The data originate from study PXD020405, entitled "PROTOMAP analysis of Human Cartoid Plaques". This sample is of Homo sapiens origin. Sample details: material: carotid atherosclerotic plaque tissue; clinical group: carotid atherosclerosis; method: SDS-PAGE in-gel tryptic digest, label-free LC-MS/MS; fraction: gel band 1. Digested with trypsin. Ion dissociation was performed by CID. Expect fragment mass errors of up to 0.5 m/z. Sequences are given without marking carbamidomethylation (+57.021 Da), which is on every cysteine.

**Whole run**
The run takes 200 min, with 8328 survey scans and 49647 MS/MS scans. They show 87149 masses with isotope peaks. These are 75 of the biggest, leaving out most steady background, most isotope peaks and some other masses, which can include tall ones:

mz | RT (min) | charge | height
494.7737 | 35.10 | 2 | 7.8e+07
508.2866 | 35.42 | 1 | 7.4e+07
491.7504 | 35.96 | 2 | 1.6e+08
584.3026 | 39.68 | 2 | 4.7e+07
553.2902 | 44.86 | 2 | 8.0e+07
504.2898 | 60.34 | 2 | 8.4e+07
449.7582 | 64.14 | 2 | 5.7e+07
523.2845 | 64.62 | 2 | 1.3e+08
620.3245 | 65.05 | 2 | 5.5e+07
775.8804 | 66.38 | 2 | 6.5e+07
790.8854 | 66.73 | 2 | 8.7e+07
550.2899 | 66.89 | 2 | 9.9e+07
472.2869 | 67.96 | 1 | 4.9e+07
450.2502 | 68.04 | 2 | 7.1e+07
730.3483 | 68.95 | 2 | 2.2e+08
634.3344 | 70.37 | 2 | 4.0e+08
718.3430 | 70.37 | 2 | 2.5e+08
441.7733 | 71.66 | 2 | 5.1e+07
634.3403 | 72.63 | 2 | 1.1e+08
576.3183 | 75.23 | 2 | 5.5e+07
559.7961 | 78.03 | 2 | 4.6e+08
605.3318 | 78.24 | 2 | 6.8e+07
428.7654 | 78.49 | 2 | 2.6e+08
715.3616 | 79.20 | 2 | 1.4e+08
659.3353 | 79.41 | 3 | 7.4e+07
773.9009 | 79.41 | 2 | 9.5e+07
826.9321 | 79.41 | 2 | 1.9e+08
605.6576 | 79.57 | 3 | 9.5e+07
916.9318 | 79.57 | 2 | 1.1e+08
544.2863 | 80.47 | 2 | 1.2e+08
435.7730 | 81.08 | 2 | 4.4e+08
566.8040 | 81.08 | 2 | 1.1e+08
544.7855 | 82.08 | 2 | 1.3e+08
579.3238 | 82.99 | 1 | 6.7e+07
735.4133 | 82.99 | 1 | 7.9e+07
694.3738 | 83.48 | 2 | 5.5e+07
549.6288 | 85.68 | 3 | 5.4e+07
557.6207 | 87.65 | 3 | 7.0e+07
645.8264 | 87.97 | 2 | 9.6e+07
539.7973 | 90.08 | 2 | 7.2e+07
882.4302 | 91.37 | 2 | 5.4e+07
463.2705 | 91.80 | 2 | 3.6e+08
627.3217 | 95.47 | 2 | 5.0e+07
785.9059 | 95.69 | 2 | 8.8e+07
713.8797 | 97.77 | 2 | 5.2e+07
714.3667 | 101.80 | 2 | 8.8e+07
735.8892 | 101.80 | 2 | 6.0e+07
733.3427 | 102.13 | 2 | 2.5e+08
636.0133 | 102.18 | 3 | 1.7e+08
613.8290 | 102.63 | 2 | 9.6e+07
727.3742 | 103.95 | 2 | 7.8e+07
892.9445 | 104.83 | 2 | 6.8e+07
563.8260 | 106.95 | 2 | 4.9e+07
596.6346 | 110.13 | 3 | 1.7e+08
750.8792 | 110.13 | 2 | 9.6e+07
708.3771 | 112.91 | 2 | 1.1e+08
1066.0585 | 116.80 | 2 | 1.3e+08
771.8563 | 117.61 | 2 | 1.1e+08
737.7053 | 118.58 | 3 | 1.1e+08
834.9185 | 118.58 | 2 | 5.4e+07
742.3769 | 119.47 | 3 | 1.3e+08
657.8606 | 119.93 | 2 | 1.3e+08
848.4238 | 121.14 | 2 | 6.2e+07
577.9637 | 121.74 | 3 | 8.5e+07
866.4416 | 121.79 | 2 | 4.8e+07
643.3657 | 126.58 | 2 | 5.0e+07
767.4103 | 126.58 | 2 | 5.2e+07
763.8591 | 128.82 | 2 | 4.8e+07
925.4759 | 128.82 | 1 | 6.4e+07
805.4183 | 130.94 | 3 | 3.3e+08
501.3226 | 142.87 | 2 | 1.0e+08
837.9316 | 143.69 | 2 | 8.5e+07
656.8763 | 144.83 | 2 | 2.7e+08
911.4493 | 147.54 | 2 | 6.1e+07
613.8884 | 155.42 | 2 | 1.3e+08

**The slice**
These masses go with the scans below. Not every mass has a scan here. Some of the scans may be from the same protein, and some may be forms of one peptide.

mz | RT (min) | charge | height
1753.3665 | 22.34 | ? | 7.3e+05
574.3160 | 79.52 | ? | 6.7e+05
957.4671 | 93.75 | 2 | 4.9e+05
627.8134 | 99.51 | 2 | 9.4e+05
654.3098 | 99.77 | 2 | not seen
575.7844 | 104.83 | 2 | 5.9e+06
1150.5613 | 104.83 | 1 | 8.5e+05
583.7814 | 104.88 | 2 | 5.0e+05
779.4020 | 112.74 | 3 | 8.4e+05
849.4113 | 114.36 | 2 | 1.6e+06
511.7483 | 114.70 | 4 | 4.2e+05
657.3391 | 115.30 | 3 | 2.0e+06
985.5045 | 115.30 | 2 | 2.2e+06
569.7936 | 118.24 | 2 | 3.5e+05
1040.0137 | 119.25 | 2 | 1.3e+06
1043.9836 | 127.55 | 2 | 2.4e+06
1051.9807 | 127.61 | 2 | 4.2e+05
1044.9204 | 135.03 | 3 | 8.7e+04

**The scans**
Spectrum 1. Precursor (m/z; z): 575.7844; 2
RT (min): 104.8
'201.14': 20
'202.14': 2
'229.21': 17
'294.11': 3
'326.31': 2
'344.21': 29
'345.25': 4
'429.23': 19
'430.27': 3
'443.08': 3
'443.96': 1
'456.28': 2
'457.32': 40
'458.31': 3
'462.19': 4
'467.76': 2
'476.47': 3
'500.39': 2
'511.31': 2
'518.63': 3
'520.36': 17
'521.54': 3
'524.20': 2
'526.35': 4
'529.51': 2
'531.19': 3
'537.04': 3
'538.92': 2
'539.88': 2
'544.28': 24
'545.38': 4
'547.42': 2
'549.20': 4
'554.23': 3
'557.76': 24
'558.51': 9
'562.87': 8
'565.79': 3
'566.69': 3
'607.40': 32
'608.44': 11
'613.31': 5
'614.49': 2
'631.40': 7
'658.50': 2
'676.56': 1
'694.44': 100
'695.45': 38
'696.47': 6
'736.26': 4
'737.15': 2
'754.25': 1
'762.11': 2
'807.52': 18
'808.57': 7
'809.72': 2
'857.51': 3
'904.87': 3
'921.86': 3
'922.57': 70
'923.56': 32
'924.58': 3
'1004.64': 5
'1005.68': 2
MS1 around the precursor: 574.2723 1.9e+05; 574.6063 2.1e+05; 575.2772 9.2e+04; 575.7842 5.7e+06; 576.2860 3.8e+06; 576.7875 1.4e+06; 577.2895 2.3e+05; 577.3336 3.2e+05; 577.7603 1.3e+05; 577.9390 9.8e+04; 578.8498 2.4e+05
Fragment annotation: 520.36 is y4, 607.40 is y5, 694.44 is y6, 807.52 is y7, 922.57 is y8, 229.21 is b2, 344.21 is b3, 457.32 is b4, 544.28 is b5, 631.40 is b6, 857.51 is b8, 1004.64 is b9, 526.35 is b5-18, 613.31 is b6-18, 201.14 is a2, 429.23 is a4, 458.31 is b4 13C, 521.54 is y4 13C, 545.38 is b5 13C, 608.44 is y5 13C, 614.49 is b6-18 13C, 695.45 is y6 13C, 808.57 is y7 13C, 923.56 is y8 13C, 1005.68 is b9 13C
Proposed peptide: DIDISSPEFK (99%)
Source protein: Neuroblast differentiation-associated protein AHNAK (AHNAK, Q09666)

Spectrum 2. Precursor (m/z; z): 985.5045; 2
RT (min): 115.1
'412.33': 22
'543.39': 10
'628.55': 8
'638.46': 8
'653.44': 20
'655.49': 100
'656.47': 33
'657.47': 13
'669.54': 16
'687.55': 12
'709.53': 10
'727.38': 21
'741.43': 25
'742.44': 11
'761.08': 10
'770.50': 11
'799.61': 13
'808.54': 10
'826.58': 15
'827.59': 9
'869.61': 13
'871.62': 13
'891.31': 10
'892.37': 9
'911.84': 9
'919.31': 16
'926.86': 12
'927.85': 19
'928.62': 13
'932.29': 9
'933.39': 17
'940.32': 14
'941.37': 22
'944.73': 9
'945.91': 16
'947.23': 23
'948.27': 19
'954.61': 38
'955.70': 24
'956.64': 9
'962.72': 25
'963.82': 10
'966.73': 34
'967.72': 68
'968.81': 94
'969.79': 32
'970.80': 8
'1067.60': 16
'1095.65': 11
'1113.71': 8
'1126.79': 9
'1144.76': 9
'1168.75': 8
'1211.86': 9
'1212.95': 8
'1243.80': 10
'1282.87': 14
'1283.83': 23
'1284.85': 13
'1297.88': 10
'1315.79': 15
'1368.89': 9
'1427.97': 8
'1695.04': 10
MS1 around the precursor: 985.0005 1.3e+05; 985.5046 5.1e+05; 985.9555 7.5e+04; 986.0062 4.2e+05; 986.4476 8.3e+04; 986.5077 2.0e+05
Fragment annotation: 687.55 is y6, 1144.76 is y10, 1243.80 is y11, 1427.97 is y13, 799.61 is y15^2, 543.39 is b6, 727.38 is b8, 826.58 is b9, 954.61 is b10, 1067.60 is b11, 1168.75 is b12, 1283.83 is b13, 669.54 is y6-18, 638.46 is b7-18, 709.53 is b8-18, 808.54 is b9-18, 628.55 is a7, 412.33 is b5-18 or y4-17, 827.59 is b9 13C, 955.70 is b10 13C, 1284.85 is b13 13C
Proposed peptide: DAGEGLLAVQITDQ[Deamidated]EGKPK (90%)
Source protein: Filamin-B (FLNB, O75369)

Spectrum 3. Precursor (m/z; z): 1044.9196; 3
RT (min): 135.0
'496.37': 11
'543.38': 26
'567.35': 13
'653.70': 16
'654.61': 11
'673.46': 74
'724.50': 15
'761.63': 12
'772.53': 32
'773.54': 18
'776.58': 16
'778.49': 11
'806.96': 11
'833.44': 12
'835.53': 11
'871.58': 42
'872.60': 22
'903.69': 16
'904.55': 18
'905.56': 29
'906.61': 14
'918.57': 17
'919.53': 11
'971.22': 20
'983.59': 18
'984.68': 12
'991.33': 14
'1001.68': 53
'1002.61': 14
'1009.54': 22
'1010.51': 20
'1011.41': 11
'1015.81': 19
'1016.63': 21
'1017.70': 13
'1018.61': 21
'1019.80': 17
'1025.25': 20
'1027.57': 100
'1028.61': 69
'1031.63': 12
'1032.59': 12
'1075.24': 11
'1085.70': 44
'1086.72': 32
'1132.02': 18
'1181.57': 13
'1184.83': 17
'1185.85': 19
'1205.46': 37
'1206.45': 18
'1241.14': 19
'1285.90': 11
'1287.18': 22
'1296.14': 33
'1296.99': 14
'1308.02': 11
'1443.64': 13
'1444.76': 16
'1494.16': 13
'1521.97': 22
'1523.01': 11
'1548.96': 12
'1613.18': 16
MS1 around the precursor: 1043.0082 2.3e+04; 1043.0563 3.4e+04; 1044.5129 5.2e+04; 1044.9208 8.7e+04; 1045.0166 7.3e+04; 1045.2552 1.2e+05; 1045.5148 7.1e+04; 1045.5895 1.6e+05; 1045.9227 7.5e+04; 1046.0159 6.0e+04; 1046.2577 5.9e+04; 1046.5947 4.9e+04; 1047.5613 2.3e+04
Fragment annotation: 543.38 is y5, 772.53 is y7, 871.58 is y8, 984.68 is y9, 1085.70 is y10, 1184.83 is y11, 1285.90 is y12, 1205.46 is y24^2, 724.50 is b7, 496.37 is b10^2, 1521.97 is b16, 761.63 is b16^2, 1075.24 is b22^2, 1296.14 is b26^2, 1443.64 is b29^2, 1494.16 is b30^2, 773.54 is y7 13C, 872.60 is y8 13C, 1086.72 is y10 13C, 1523.01 is b16 13C
Proposed peptide: AKQPDLAPGLTTIGASPTQTVTLVTQPVVTK (90%)
Source protein: Dystrophin (DMD, P11532)

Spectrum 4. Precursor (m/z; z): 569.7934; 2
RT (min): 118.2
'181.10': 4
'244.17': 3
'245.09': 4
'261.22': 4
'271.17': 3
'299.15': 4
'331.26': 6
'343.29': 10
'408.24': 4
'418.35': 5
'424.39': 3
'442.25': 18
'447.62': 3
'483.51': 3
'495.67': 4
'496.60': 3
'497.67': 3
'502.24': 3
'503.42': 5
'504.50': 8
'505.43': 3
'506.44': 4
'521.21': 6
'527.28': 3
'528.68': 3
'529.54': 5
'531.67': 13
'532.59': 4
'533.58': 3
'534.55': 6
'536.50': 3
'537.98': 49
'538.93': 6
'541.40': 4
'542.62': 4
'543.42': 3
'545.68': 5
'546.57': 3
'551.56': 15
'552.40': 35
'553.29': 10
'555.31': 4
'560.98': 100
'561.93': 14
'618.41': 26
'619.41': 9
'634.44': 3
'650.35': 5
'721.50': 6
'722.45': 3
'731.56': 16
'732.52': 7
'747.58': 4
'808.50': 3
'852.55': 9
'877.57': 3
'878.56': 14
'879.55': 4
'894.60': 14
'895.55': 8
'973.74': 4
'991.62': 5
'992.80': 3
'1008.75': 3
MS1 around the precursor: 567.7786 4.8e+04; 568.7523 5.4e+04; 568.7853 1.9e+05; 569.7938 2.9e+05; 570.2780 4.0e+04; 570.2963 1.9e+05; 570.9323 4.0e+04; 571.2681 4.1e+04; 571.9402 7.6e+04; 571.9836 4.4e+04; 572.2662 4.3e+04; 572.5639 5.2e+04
Fragment annotation: 331.26 is y3, 418.35 is y4, 618.41 is y6, 731.56 is y7, 878.56 is y8, 991.62 is y9, 261.22 is b2, 408.24 is b3, 721.50 is b6, 808.50 is b7, 895.55 is b8, 503.42 is b4-18, 877.57 is b8-18, 560.98 is p-18^2, 619.41 is y6 13C, 722.45 is b6 13C, 732.52 is y7 13C, 879.55 is y8 13C, 992.80 is y9 13C
Proposed peptide: M[Oxidation]P[Oxidation]FLSISSPK (60%)
Source protein: Neuroblast differentiation-associated protein AHNAK (AHNAK, Q09666), if the peptide is right

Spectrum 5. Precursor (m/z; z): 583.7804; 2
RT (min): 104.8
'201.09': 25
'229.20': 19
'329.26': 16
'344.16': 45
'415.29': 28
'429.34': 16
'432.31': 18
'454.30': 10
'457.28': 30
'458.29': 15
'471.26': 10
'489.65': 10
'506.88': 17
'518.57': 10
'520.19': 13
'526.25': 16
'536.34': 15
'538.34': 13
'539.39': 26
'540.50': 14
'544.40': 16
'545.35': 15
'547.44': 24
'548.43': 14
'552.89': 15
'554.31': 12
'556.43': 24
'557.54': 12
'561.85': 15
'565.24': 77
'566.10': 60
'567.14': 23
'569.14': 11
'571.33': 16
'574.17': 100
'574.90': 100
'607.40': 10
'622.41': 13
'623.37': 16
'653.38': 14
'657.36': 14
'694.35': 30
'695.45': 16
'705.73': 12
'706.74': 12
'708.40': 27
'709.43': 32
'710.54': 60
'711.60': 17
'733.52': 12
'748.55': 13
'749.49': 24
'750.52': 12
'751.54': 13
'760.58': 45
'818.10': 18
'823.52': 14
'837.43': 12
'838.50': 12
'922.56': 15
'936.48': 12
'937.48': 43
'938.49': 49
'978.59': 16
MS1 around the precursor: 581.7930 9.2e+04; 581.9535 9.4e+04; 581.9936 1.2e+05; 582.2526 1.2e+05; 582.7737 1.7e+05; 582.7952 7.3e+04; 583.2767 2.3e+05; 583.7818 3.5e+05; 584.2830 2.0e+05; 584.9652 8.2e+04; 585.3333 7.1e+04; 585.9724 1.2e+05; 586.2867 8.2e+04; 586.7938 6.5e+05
Relative to scan 1, this peptide measures about 15.99 Da heavier. Recurring here: that scan's b2, b3, b4 and b5. Moved by the same mass: scan 1's y4 to 536.34, y5 to 623.37, y6 to 710.54, y7 to 823.52, y8 to 938.49.
Fragment annotation: 536.34 is y4, 623.37 is y5, 710.54 is y6, 823.52 is y7, 938.49 is y8, 229.20 is b2, 344.16 is b3, 457.28 is b4, 544.40 is b5, 201.09 is a2, 429.34 is a4, 526.25 is b5-18 or y9^2, 574.90 is p-18^2, 711.60 is y6 13C
Proposed peptide: DIDISSP[Oxidation]EFK (70%)
Source protein: Neuroblast differentiation-associated protein AHNAK (AHNAK, Q09666), if the peptide is right

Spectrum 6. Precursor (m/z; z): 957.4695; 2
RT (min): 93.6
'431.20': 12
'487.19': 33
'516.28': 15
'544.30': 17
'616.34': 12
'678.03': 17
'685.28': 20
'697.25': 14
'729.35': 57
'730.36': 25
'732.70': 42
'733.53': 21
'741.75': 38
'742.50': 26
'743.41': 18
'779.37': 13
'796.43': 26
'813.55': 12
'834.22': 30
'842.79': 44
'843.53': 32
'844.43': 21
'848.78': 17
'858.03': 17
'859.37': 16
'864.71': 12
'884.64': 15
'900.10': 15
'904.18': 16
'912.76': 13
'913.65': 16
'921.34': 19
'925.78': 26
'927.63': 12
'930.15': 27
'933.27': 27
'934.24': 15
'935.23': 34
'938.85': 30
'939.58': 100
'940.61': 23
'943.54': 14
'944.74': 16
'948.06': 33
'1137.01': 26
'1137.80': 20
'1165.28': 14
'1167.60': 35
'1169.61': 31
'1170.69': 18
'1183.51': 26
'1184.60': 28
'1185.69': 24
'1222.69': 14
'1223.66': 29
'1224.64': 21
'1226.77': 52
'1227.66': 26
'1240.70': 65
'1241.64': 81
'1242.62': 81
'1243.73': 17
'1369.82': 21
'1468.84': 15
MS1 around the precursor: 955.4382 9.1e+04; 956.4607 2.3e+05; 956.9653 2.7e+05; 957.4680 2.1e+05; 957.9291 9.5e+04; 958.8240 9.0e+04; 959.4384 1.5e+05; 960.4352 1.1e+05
Fragment annotation: 487.19 is y5, 616.34 is y6, 844.43 is y8, 943.54 is y9, 1242.62 is y12, 843.53 is y16^2, 431.20 is b4, 544.30 is b5, 516.28 is a5, 729.35 is y7 or b7, 948.06 is p-18^2, 1243.73 is y12 13C
Proposed peptide: VESDLKGP[Oxidation]EVDIEGPEGK (60%)
Source protein: Neuroblast differentiation-associated protein AHNAK (AHNAK, Q09666), if the peptide is right

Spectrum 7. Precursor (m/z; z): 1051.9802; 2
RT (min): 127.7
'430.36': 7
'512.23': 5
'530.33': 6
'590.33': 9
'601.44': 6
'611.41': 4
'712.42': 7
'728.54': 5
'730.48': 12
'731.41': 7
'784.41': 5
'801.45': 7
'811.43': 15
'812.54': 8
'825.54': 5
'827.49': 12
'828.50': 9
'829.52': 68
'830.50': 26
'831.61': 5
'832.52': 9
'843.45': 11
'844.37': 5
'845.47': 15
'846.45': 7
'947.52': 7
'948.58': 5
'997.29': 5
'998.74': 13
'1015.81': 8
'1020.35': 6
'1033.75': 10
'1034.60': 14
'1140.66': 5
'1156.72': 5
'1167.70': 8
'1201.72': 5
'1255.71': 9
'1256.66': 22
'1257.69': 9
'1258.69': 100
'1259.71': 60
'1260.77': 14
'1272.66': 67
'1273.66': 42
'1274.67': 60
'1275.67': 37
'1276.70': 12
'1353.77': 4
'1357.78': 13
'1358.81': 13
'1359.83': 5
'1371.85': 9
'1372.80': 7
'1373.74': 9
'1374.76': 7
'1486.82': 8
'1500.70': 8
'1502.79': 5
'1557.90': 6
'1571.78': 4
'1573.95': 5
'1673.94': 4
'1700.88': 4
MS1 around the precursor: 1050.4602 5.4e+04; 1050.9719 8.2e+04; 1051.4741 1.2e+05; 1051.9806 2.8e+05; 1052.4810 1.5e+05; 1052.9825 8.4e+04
Fragment annotation: 430.36 is y4, 590.33 is y5, 832.52 is y7, 947.52 is y8, 1274.67 is y11, 1373.74 is y12, 1502.79 is y13, 530.33 is b5, 601.44 is b6, 730.48 is b7, 829.52 is b8, 1156.72 is b11, 1673.94 is b15, 1256.66 is y11-18, 512.23 is b5-18, 712.42 is b7-18, 811.43 is b8-18, 801.45 is a8, 731.41 is b7 13C, 812.54 is b8-18 13C, 830.50 is b8 13C, 948.58 is y8 13C, 1257.69 is y11-18 13C, 1275.67 is y11 13C, 1374.76 is y12 13C
Proposed peptide: GPFVEAEVP[Oxidation]DVDLECPDAK (35%)
Source protein: Neuroblast differentiation-associated protein AHNAK (AHNAK, Q09666), if the peptide is right

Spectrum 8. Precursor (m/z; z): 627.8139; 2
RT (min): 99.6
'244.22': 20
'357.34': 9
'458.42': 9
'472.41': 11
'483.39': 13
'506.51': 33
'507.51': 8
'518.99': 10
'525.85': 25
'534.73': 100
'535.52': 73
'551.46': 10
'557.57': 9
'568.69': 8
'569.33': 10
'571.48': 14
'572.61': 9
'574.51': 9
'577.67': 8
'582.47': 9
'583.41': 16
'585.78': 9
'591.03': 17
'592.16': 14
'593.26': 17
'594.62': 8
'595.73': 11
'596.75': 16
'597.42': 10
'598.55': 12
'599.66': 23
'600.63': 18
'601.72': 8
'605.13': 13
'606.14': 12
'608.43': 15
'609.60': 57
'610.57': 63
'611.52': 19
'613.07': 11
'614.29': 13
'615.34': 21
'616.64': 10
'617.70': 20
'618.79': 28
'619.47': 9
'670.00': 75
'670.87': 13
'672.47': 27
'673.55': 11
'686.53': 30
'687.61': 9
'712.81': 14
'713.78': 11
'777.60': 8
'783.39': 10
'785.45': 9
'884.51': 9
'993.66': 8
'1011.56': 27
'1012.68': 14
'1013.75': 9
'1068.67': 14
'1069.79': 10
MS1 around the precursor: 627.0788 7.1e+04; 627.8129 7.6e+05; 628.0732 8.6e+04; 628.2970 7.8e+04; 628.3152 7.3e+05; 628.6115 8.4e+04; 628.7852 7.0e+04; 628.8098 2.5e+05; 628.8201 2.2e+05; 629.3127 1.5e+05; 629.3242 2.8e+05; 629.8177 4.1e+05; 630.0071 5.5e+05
Fragment annotation: 357.34 is y3, 472.41 is y4, 571.48 is y5, 686.53 is y6, 785.45 is y7, 506.51 is y9^2, 1068.67 is y10, 534.73 is y10^2, 569.33 is b6, 783.39 is b8, 244.22 is b3 or y2, 1011.56 is b10 or y9, 687.61 is y6 13C, 1069.79 is y10 13C
Proposed peptide: GEGPEVDVN[Deamidated]LPK (99%)
Source protein: Neuroblast differentiation-associated protein AHNAK (AHNAK, Q09666)

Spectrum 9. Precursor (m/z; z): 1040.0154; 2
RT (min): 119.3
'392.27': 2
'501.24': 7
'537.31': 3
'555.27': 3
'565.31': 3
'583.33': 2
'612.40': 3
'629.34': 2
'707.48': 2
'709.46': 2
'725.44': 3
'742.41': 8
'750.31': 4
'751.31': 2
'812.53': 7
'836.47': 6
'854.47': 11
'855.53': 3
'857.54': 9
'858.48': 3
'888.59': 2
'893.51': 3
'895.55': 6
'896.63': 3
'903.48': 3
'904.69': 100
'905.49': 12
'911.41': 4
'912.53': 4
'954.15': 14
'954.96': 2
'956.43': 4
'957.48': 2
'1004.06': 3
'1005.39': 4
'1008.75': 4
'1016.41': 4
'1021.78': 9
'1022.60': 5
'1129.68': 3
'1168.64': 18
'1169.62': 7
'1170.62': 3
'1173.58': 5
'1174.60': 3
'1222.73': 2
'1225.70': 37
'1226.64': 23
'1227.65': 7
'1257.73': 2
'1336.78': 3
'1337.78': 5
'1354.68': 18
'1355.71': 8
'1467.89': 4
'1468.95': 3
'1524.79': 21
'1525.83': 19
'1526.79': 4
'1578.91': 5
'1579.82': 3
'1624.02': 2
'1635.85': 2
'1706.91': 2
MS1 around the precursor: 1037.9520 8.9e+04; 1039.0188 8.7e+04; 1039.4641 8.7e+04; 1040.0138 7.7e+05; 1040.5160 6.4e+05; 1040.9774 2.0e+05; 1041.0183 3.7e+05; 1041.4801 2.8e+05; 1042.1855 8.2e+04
Fragment annotation: 501.24 is y5, 629.34 is y6, 742.41 is y7, 857.54 is y8, 956.43 is y9, 1168.64 is y11, 1225.70 is y12, 1354.68 is y13, 1467.89 is y14, 1524.79 is y15, 1624.02 is y16, 812.53 is y16^2, 904.69 is y18^2, 954.15 is y19^2, 555.27 is b6, 854.47 is b9, 911.41 is b10, 1222.73 is b13, 1578.91 is b16, 1635.85 is b17, 1336.78 is y13-18, 537.31 is b6-18, 707.48 is b8-18, 836.47 is b9-18, 893.51 is b10-18, 855.53 is b9 13C, 858.48 is y8 13C, 957.48 is y9 13C, 1169.62 is y11 13C, 1226.64 is y12 13C, 1355.71 is y13 13C, 1468.95 is y14 13C, 1525.83 is y15 13C, 1579.82 is b16 13C
Proposed peptide: GDVPSVGLEGPDVDLQGPEAK (99%)
Source protein: Neuroblast differentiation-associated protein AHNAK (AHNAK, Q09666)

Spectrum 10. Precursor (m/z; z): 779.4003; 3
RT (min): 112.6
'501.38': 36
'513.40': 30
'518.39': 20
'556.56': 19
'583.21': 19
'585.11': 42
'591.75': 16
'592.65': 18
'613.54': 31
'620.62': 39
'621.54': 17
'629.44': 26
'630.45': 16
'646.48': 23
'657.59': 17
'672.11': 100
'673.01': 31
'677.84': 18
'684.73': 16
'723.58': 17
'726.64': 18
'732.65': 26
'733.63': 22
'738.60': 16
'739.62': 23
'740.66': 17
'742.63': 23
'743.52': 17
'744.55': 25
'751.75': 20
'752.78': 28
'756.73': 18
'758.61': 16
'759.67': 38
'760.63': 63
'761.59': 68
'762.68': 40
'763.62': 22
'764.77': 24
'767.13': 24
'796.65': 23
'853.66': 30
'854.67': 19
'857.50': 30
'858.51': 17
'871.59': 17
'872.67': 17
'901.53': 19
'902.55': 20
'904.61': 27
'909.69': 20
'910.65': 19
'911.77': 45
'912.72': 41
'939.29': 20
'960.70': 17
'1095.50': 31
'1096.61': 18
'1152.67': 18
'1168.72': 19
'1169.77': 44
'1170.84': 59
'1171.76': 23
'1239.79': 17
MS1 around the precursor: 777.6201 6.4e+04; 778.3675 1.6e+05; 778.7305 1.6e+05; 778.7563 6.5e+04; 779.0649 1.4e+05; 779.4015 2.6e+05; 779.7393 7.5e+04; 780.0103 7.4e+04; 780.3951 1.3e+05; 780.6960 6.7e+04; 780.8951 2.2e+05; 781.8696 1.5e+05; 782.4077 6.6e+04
Fragment annotation: no ion series assigned
Proposed peptide: no peptide assigned

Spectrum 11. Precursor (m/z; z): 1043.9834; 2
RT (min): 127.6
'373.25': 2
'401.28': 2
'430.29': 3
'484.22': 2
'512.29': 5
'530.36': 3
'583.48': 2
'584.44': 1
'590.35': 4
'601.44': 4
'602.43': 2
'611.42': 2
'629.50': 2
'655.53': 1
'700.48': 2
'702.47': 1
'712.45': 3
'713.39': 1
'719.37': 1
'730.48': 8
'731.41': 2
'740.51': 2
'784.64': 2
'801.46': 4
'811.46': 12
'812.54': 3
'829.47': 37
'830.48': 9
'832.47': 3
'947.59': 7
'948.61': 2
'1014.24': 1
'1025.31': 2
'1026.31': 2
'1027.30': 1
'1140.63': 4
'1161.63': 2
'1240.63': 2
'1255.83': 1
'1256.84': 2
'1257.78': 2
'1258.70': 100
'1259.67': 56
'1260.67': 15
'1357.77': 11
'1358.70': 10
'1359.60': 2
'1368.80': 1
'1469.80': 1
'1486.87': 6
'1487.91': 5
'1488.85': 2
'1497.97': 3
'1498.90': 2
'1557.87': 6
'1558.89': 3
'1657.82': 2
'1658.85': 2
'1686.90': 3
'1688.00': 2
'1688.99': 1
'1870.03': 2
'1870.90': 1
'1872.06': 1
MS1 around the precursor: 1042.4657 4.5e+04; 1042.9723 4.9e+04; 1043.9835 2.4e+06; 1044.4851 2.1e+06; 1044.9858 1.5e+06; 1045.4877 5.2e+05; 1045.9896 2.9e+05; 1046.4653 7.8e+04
Fragment annotation: 430.29 is y4, 590.35 is y5, 832.47 is y7, 947.59 is y8, 1258.70 is y11, 1357.77 is y12, 1486.87 is y13, 1557.87 is y14, 1686.90 is y15, 530.36 is b5, 601.44 is b6, 730.48 is b7, 829.47 is b8, 1140.63 is b11, 1368.80 is b13, 1497.97 is b14, 1657.82 is b15, 512.29 is b5-18, 712.45 is b7-18, 811.46 is b8-18, 801.46 is a8, 602.43 is b6 13C, 713.39 is b7-18 13C, 731.41 is b7 13C, 830.48 is b8 13C, 948.61 is y8 13C, 1259.67 is y11 13C, 1358.70 is y12 13C, 1487.91 is y13 13C, 1498.90 is b14 13C, 1558.89 is y14 13C, 1658.85 is b15 13C, 1688.00 is y15 13C
Proposed peptide: GPFVEAEVPDVDLECPDAK (99%)
Source protein: Neuroblast differentiation-associated protein AHNAK (AHNAK, Q09666)

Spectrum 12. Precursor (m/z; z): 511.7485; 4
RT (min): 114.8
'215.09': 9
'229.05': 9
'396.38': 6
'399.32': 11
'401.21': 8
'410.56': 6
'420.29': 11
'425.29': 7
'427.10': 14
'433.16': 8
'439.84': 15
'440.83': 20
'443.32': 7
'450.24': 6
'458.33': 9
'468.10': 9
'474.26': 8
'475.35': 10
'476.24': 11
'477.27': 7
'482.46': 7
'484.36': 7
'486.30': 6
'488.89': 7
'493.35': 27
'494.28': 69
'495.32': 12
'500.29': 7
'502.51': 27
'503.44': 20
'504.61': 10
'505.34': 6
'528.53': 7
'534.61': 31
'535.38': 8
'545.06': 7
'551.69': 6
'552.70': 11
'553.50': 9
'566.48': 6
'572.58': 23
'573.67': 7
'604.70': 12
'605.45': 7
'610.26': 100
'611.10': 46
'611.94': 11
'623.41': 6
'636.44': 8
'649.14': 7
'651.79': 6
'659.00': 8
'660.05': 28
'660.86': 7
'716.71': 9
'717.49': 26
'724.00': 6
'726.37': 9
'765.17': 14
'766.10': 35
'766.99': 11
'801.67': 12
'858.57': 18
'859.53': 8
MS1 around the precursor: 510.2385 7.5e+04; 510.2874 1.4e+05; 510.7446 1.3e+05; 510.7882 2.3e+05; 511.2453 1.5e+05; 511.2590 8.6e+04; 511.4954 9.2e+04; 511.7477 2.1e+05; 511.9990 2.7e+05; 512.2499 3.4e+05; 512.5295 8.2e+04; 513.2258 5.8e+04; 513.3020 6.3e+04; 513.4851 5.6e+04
Fragment annotation: 552.70 is y9^2, 610.26 is y10^2, 660.05 is y11^2, 717.49 is y12^2, 766.10 is y13^2, 801.67 is y14^2, 534.61 is y14^3, 215.09 is b2, 443.32 is b4, 726.37 is b7, 425.29 is b4-18
Proposed peptide: VDIDAPDVDVH[Oxidation]GPDWHLK (30%) / VDIDAPDVDVHGPDW[Oxidation]HLK (15%) / VDIDAPDVDVHGP[Oxidation]DWHLK (15%) / VDIDAPDVDVHGPDWH[Oxidation]LK (10%)
Source protein: Neuroblast differentiation-associated protein AHNAK (AHNAK, Q09666), if the peptide is right

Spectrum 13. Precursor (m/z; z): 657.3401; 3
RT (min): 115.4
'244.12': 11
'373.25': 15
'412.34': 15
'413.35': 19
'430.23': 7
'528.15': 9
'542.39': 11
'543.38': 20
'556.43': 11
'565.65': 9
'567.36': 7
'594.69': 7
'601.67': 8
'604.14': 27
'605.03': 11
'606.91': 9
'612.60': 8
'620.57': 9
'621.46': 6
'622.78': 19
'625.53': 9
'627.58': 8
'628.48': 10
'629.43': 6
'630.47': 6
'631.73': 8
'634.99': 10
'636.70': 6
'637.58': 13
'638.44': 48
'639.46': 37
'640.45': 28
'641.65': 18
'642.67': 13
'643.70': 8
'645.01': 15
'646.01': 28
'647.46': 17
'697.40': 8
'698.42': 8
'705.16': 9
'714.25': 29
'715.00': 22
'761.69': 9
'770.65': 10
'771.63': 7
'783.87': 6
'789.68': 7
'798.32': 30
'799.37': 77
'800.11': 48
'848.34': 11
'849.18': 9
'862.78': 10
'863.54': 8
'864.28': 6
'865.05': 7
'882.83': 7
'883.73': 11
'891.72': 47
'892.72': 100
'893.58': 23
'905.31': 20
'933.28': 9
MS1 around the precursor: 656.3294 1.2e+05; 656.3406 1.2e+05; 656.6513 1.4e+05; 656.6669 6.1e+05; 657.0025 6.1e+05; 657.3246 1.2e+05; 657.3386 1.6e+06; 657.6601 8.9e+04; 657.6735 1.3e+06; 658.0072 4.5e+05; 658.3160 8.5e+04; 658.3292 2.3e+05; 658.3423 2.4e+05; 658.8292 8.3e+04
Fragment annotation: 714.25 is y13^2, 799.37 is y15^2, 892.72 is y17^2, 373.25 is b4, 430.23 is b5, 543.38 is b6, 800.11 is b16^2, 638.44 is b7-18, 244.12 is y2 or b3
Proposed peptide: DAGEGLLAVQ[Deamidated]ITDQEGKPK (45%) / DAGEGLLAVQITDQ[Deamidated]EGKPK (25%)
Source protein: Filamin-B (FLNB, O75369), if the peptide is right

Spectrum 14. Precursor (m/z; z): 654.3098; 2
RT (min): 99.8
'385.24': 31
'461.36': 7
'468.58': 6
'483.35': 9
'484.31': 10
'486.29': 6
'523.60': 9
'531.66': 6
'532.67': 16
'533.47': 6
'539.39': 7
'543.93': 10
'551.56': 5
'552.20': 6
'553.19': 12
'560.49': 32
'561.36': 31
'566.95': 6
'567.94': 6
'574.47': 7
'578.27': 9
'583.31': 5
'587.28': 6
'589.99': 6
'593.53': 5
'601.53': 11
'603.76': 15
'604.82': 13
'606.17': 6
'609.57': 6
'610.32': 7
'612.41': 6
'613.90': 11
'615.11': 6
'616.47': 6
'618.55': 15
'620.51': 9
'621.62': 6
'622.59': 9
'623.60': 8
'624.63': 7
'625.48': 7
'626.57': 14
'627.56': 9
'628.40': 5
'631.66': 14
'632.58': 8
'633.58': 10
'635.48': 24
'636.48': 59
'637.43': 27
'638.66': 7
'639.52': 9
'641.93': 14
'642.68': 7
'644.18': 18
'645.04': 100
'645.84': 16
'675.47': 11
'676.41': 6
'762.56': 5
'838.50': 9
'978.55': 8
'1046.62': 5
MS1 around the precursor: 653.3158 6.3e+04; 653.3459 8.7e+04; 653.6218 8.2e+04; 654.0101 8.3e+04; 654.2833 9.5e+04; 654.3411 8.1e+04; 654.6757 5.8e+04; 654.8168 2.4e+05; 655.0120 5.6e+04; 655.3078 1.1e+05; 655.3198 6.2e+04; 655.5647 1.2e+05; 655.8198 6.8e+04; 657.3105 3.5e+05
Fragment annotation: 461.36 is y4, 560.49 is y5, 675.47 is y6, 486.29 is b5, 645.04 is p-18^2, 676.41 is y6 13C
Proposed peptide: GEGP[Oxidation]EFDVNLSK (60%)
Source protein: Neuroblast differentiation-associated protein AHNAK (AHNAK, Q09666), if the peptide is right

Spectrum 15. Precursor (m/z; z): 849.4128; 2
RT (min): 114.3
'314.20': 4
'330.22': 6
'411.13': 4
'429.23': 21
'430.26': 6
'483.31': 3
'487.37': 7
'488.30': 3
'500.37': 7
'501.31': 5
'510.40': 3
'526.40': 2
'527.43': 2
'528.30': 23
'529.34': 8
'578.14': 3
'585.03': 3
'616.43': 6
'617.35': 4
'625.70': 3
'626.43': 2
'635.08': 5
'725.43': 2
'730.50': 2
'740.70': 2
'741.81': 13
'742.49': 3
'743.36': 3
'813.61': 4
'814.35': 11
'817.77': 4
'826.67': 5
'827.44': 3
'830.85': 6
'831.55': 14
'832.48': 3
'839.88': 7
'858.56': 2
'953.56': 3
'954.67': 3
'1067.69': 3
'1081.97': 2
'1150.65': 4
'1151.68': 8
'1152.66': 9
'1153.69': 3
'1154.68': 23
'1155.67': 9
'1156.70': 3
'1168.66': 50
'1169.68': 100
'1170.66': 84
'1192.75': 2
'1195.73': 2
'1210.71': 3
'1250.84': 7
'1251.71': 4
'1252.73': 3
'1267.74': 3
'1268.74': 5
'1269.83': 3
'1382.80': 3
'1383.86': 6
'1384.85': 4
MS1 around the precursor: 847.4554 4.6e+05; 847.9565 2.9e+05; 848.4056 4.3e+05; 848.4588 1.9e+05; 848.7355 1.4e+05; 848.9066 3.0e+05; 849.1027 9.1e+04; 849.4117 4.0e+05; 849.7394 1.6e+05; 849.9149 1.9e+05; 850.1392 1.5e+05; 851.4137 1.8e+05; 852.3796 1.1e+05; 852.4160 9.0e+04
Fragment annotation: no ion series assigned
Proposed peptide: no reliable match

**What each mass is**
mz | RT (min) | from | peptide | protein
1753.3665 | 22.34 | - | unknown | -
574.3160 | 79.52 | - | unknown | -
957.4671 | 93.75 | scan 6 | VESDLKGP[Oxidation]EVDIEGPEGK (uncertain) | AHNAK, if the peptide is right
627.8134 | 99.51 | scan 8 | GEGPEVDVN[Deamidated]LPK | AHNAK
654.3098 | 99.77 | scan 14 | GEGP[Oxidation]EFDVNLSK (uncertain) | AHNAK, if the peptide is right
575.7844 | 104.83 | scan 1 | DIDISSPEFK | AHNAK
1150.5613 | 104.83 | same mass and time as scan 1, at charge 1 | DIDISSPEFK | AHNAK
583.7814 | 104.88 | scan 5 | DIDISSP[Oxidation]EFK (uncertain) | AHNAK, if the peptide is right
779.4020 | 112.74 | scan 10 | unknown | -
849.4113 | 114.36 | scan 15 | unknown | -
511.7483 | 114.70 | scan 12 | VDIDAPDVDVH[Oxidation]GPDWHLK (only a guess) | AHNAK, if the peptide is right
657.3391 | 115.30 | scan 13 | DAGEGLLAVQ[Deamidated]ITDQEGKPK (only a guess) | FLNB, if the peptide is right
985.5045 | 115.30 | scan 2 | DAGEGLLAVQITDQ[Deamidated]EGKPK | FLNB
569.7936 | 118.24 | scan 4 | M[Oxidation]P[Oxidation]FLSISSPK (uncertain) | AHNAK, if the peptide is right
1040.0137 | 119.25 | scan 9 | GDVPSVGLEGPDVDLQGPEAK | AHNAK
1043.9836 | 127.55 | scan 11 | GPFVEAEVPDVDLECPDAK | AHNAK
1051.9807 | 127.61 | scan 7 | GPFVEAEVP[Oxidation]DVDLECPDAK (only a guess) | AHNAK, if the peptide is right
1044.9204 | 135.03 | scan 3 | AKQPDLAPGLTTIGASPTQTVTLVTQPVVTK | DMD

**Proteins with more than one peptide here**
- Scans 1, 8, 9 and 11: 4 peptides of Neuroblast differentiation-associated protein AHNAK (AHNAK, Q09666). These scans cover residues 172-181, 1141-1152, 1819-1837 and 5210-5230 of its 5890 residues. Scans 4, 5, 6, 7, 12 and 14 may belong here too.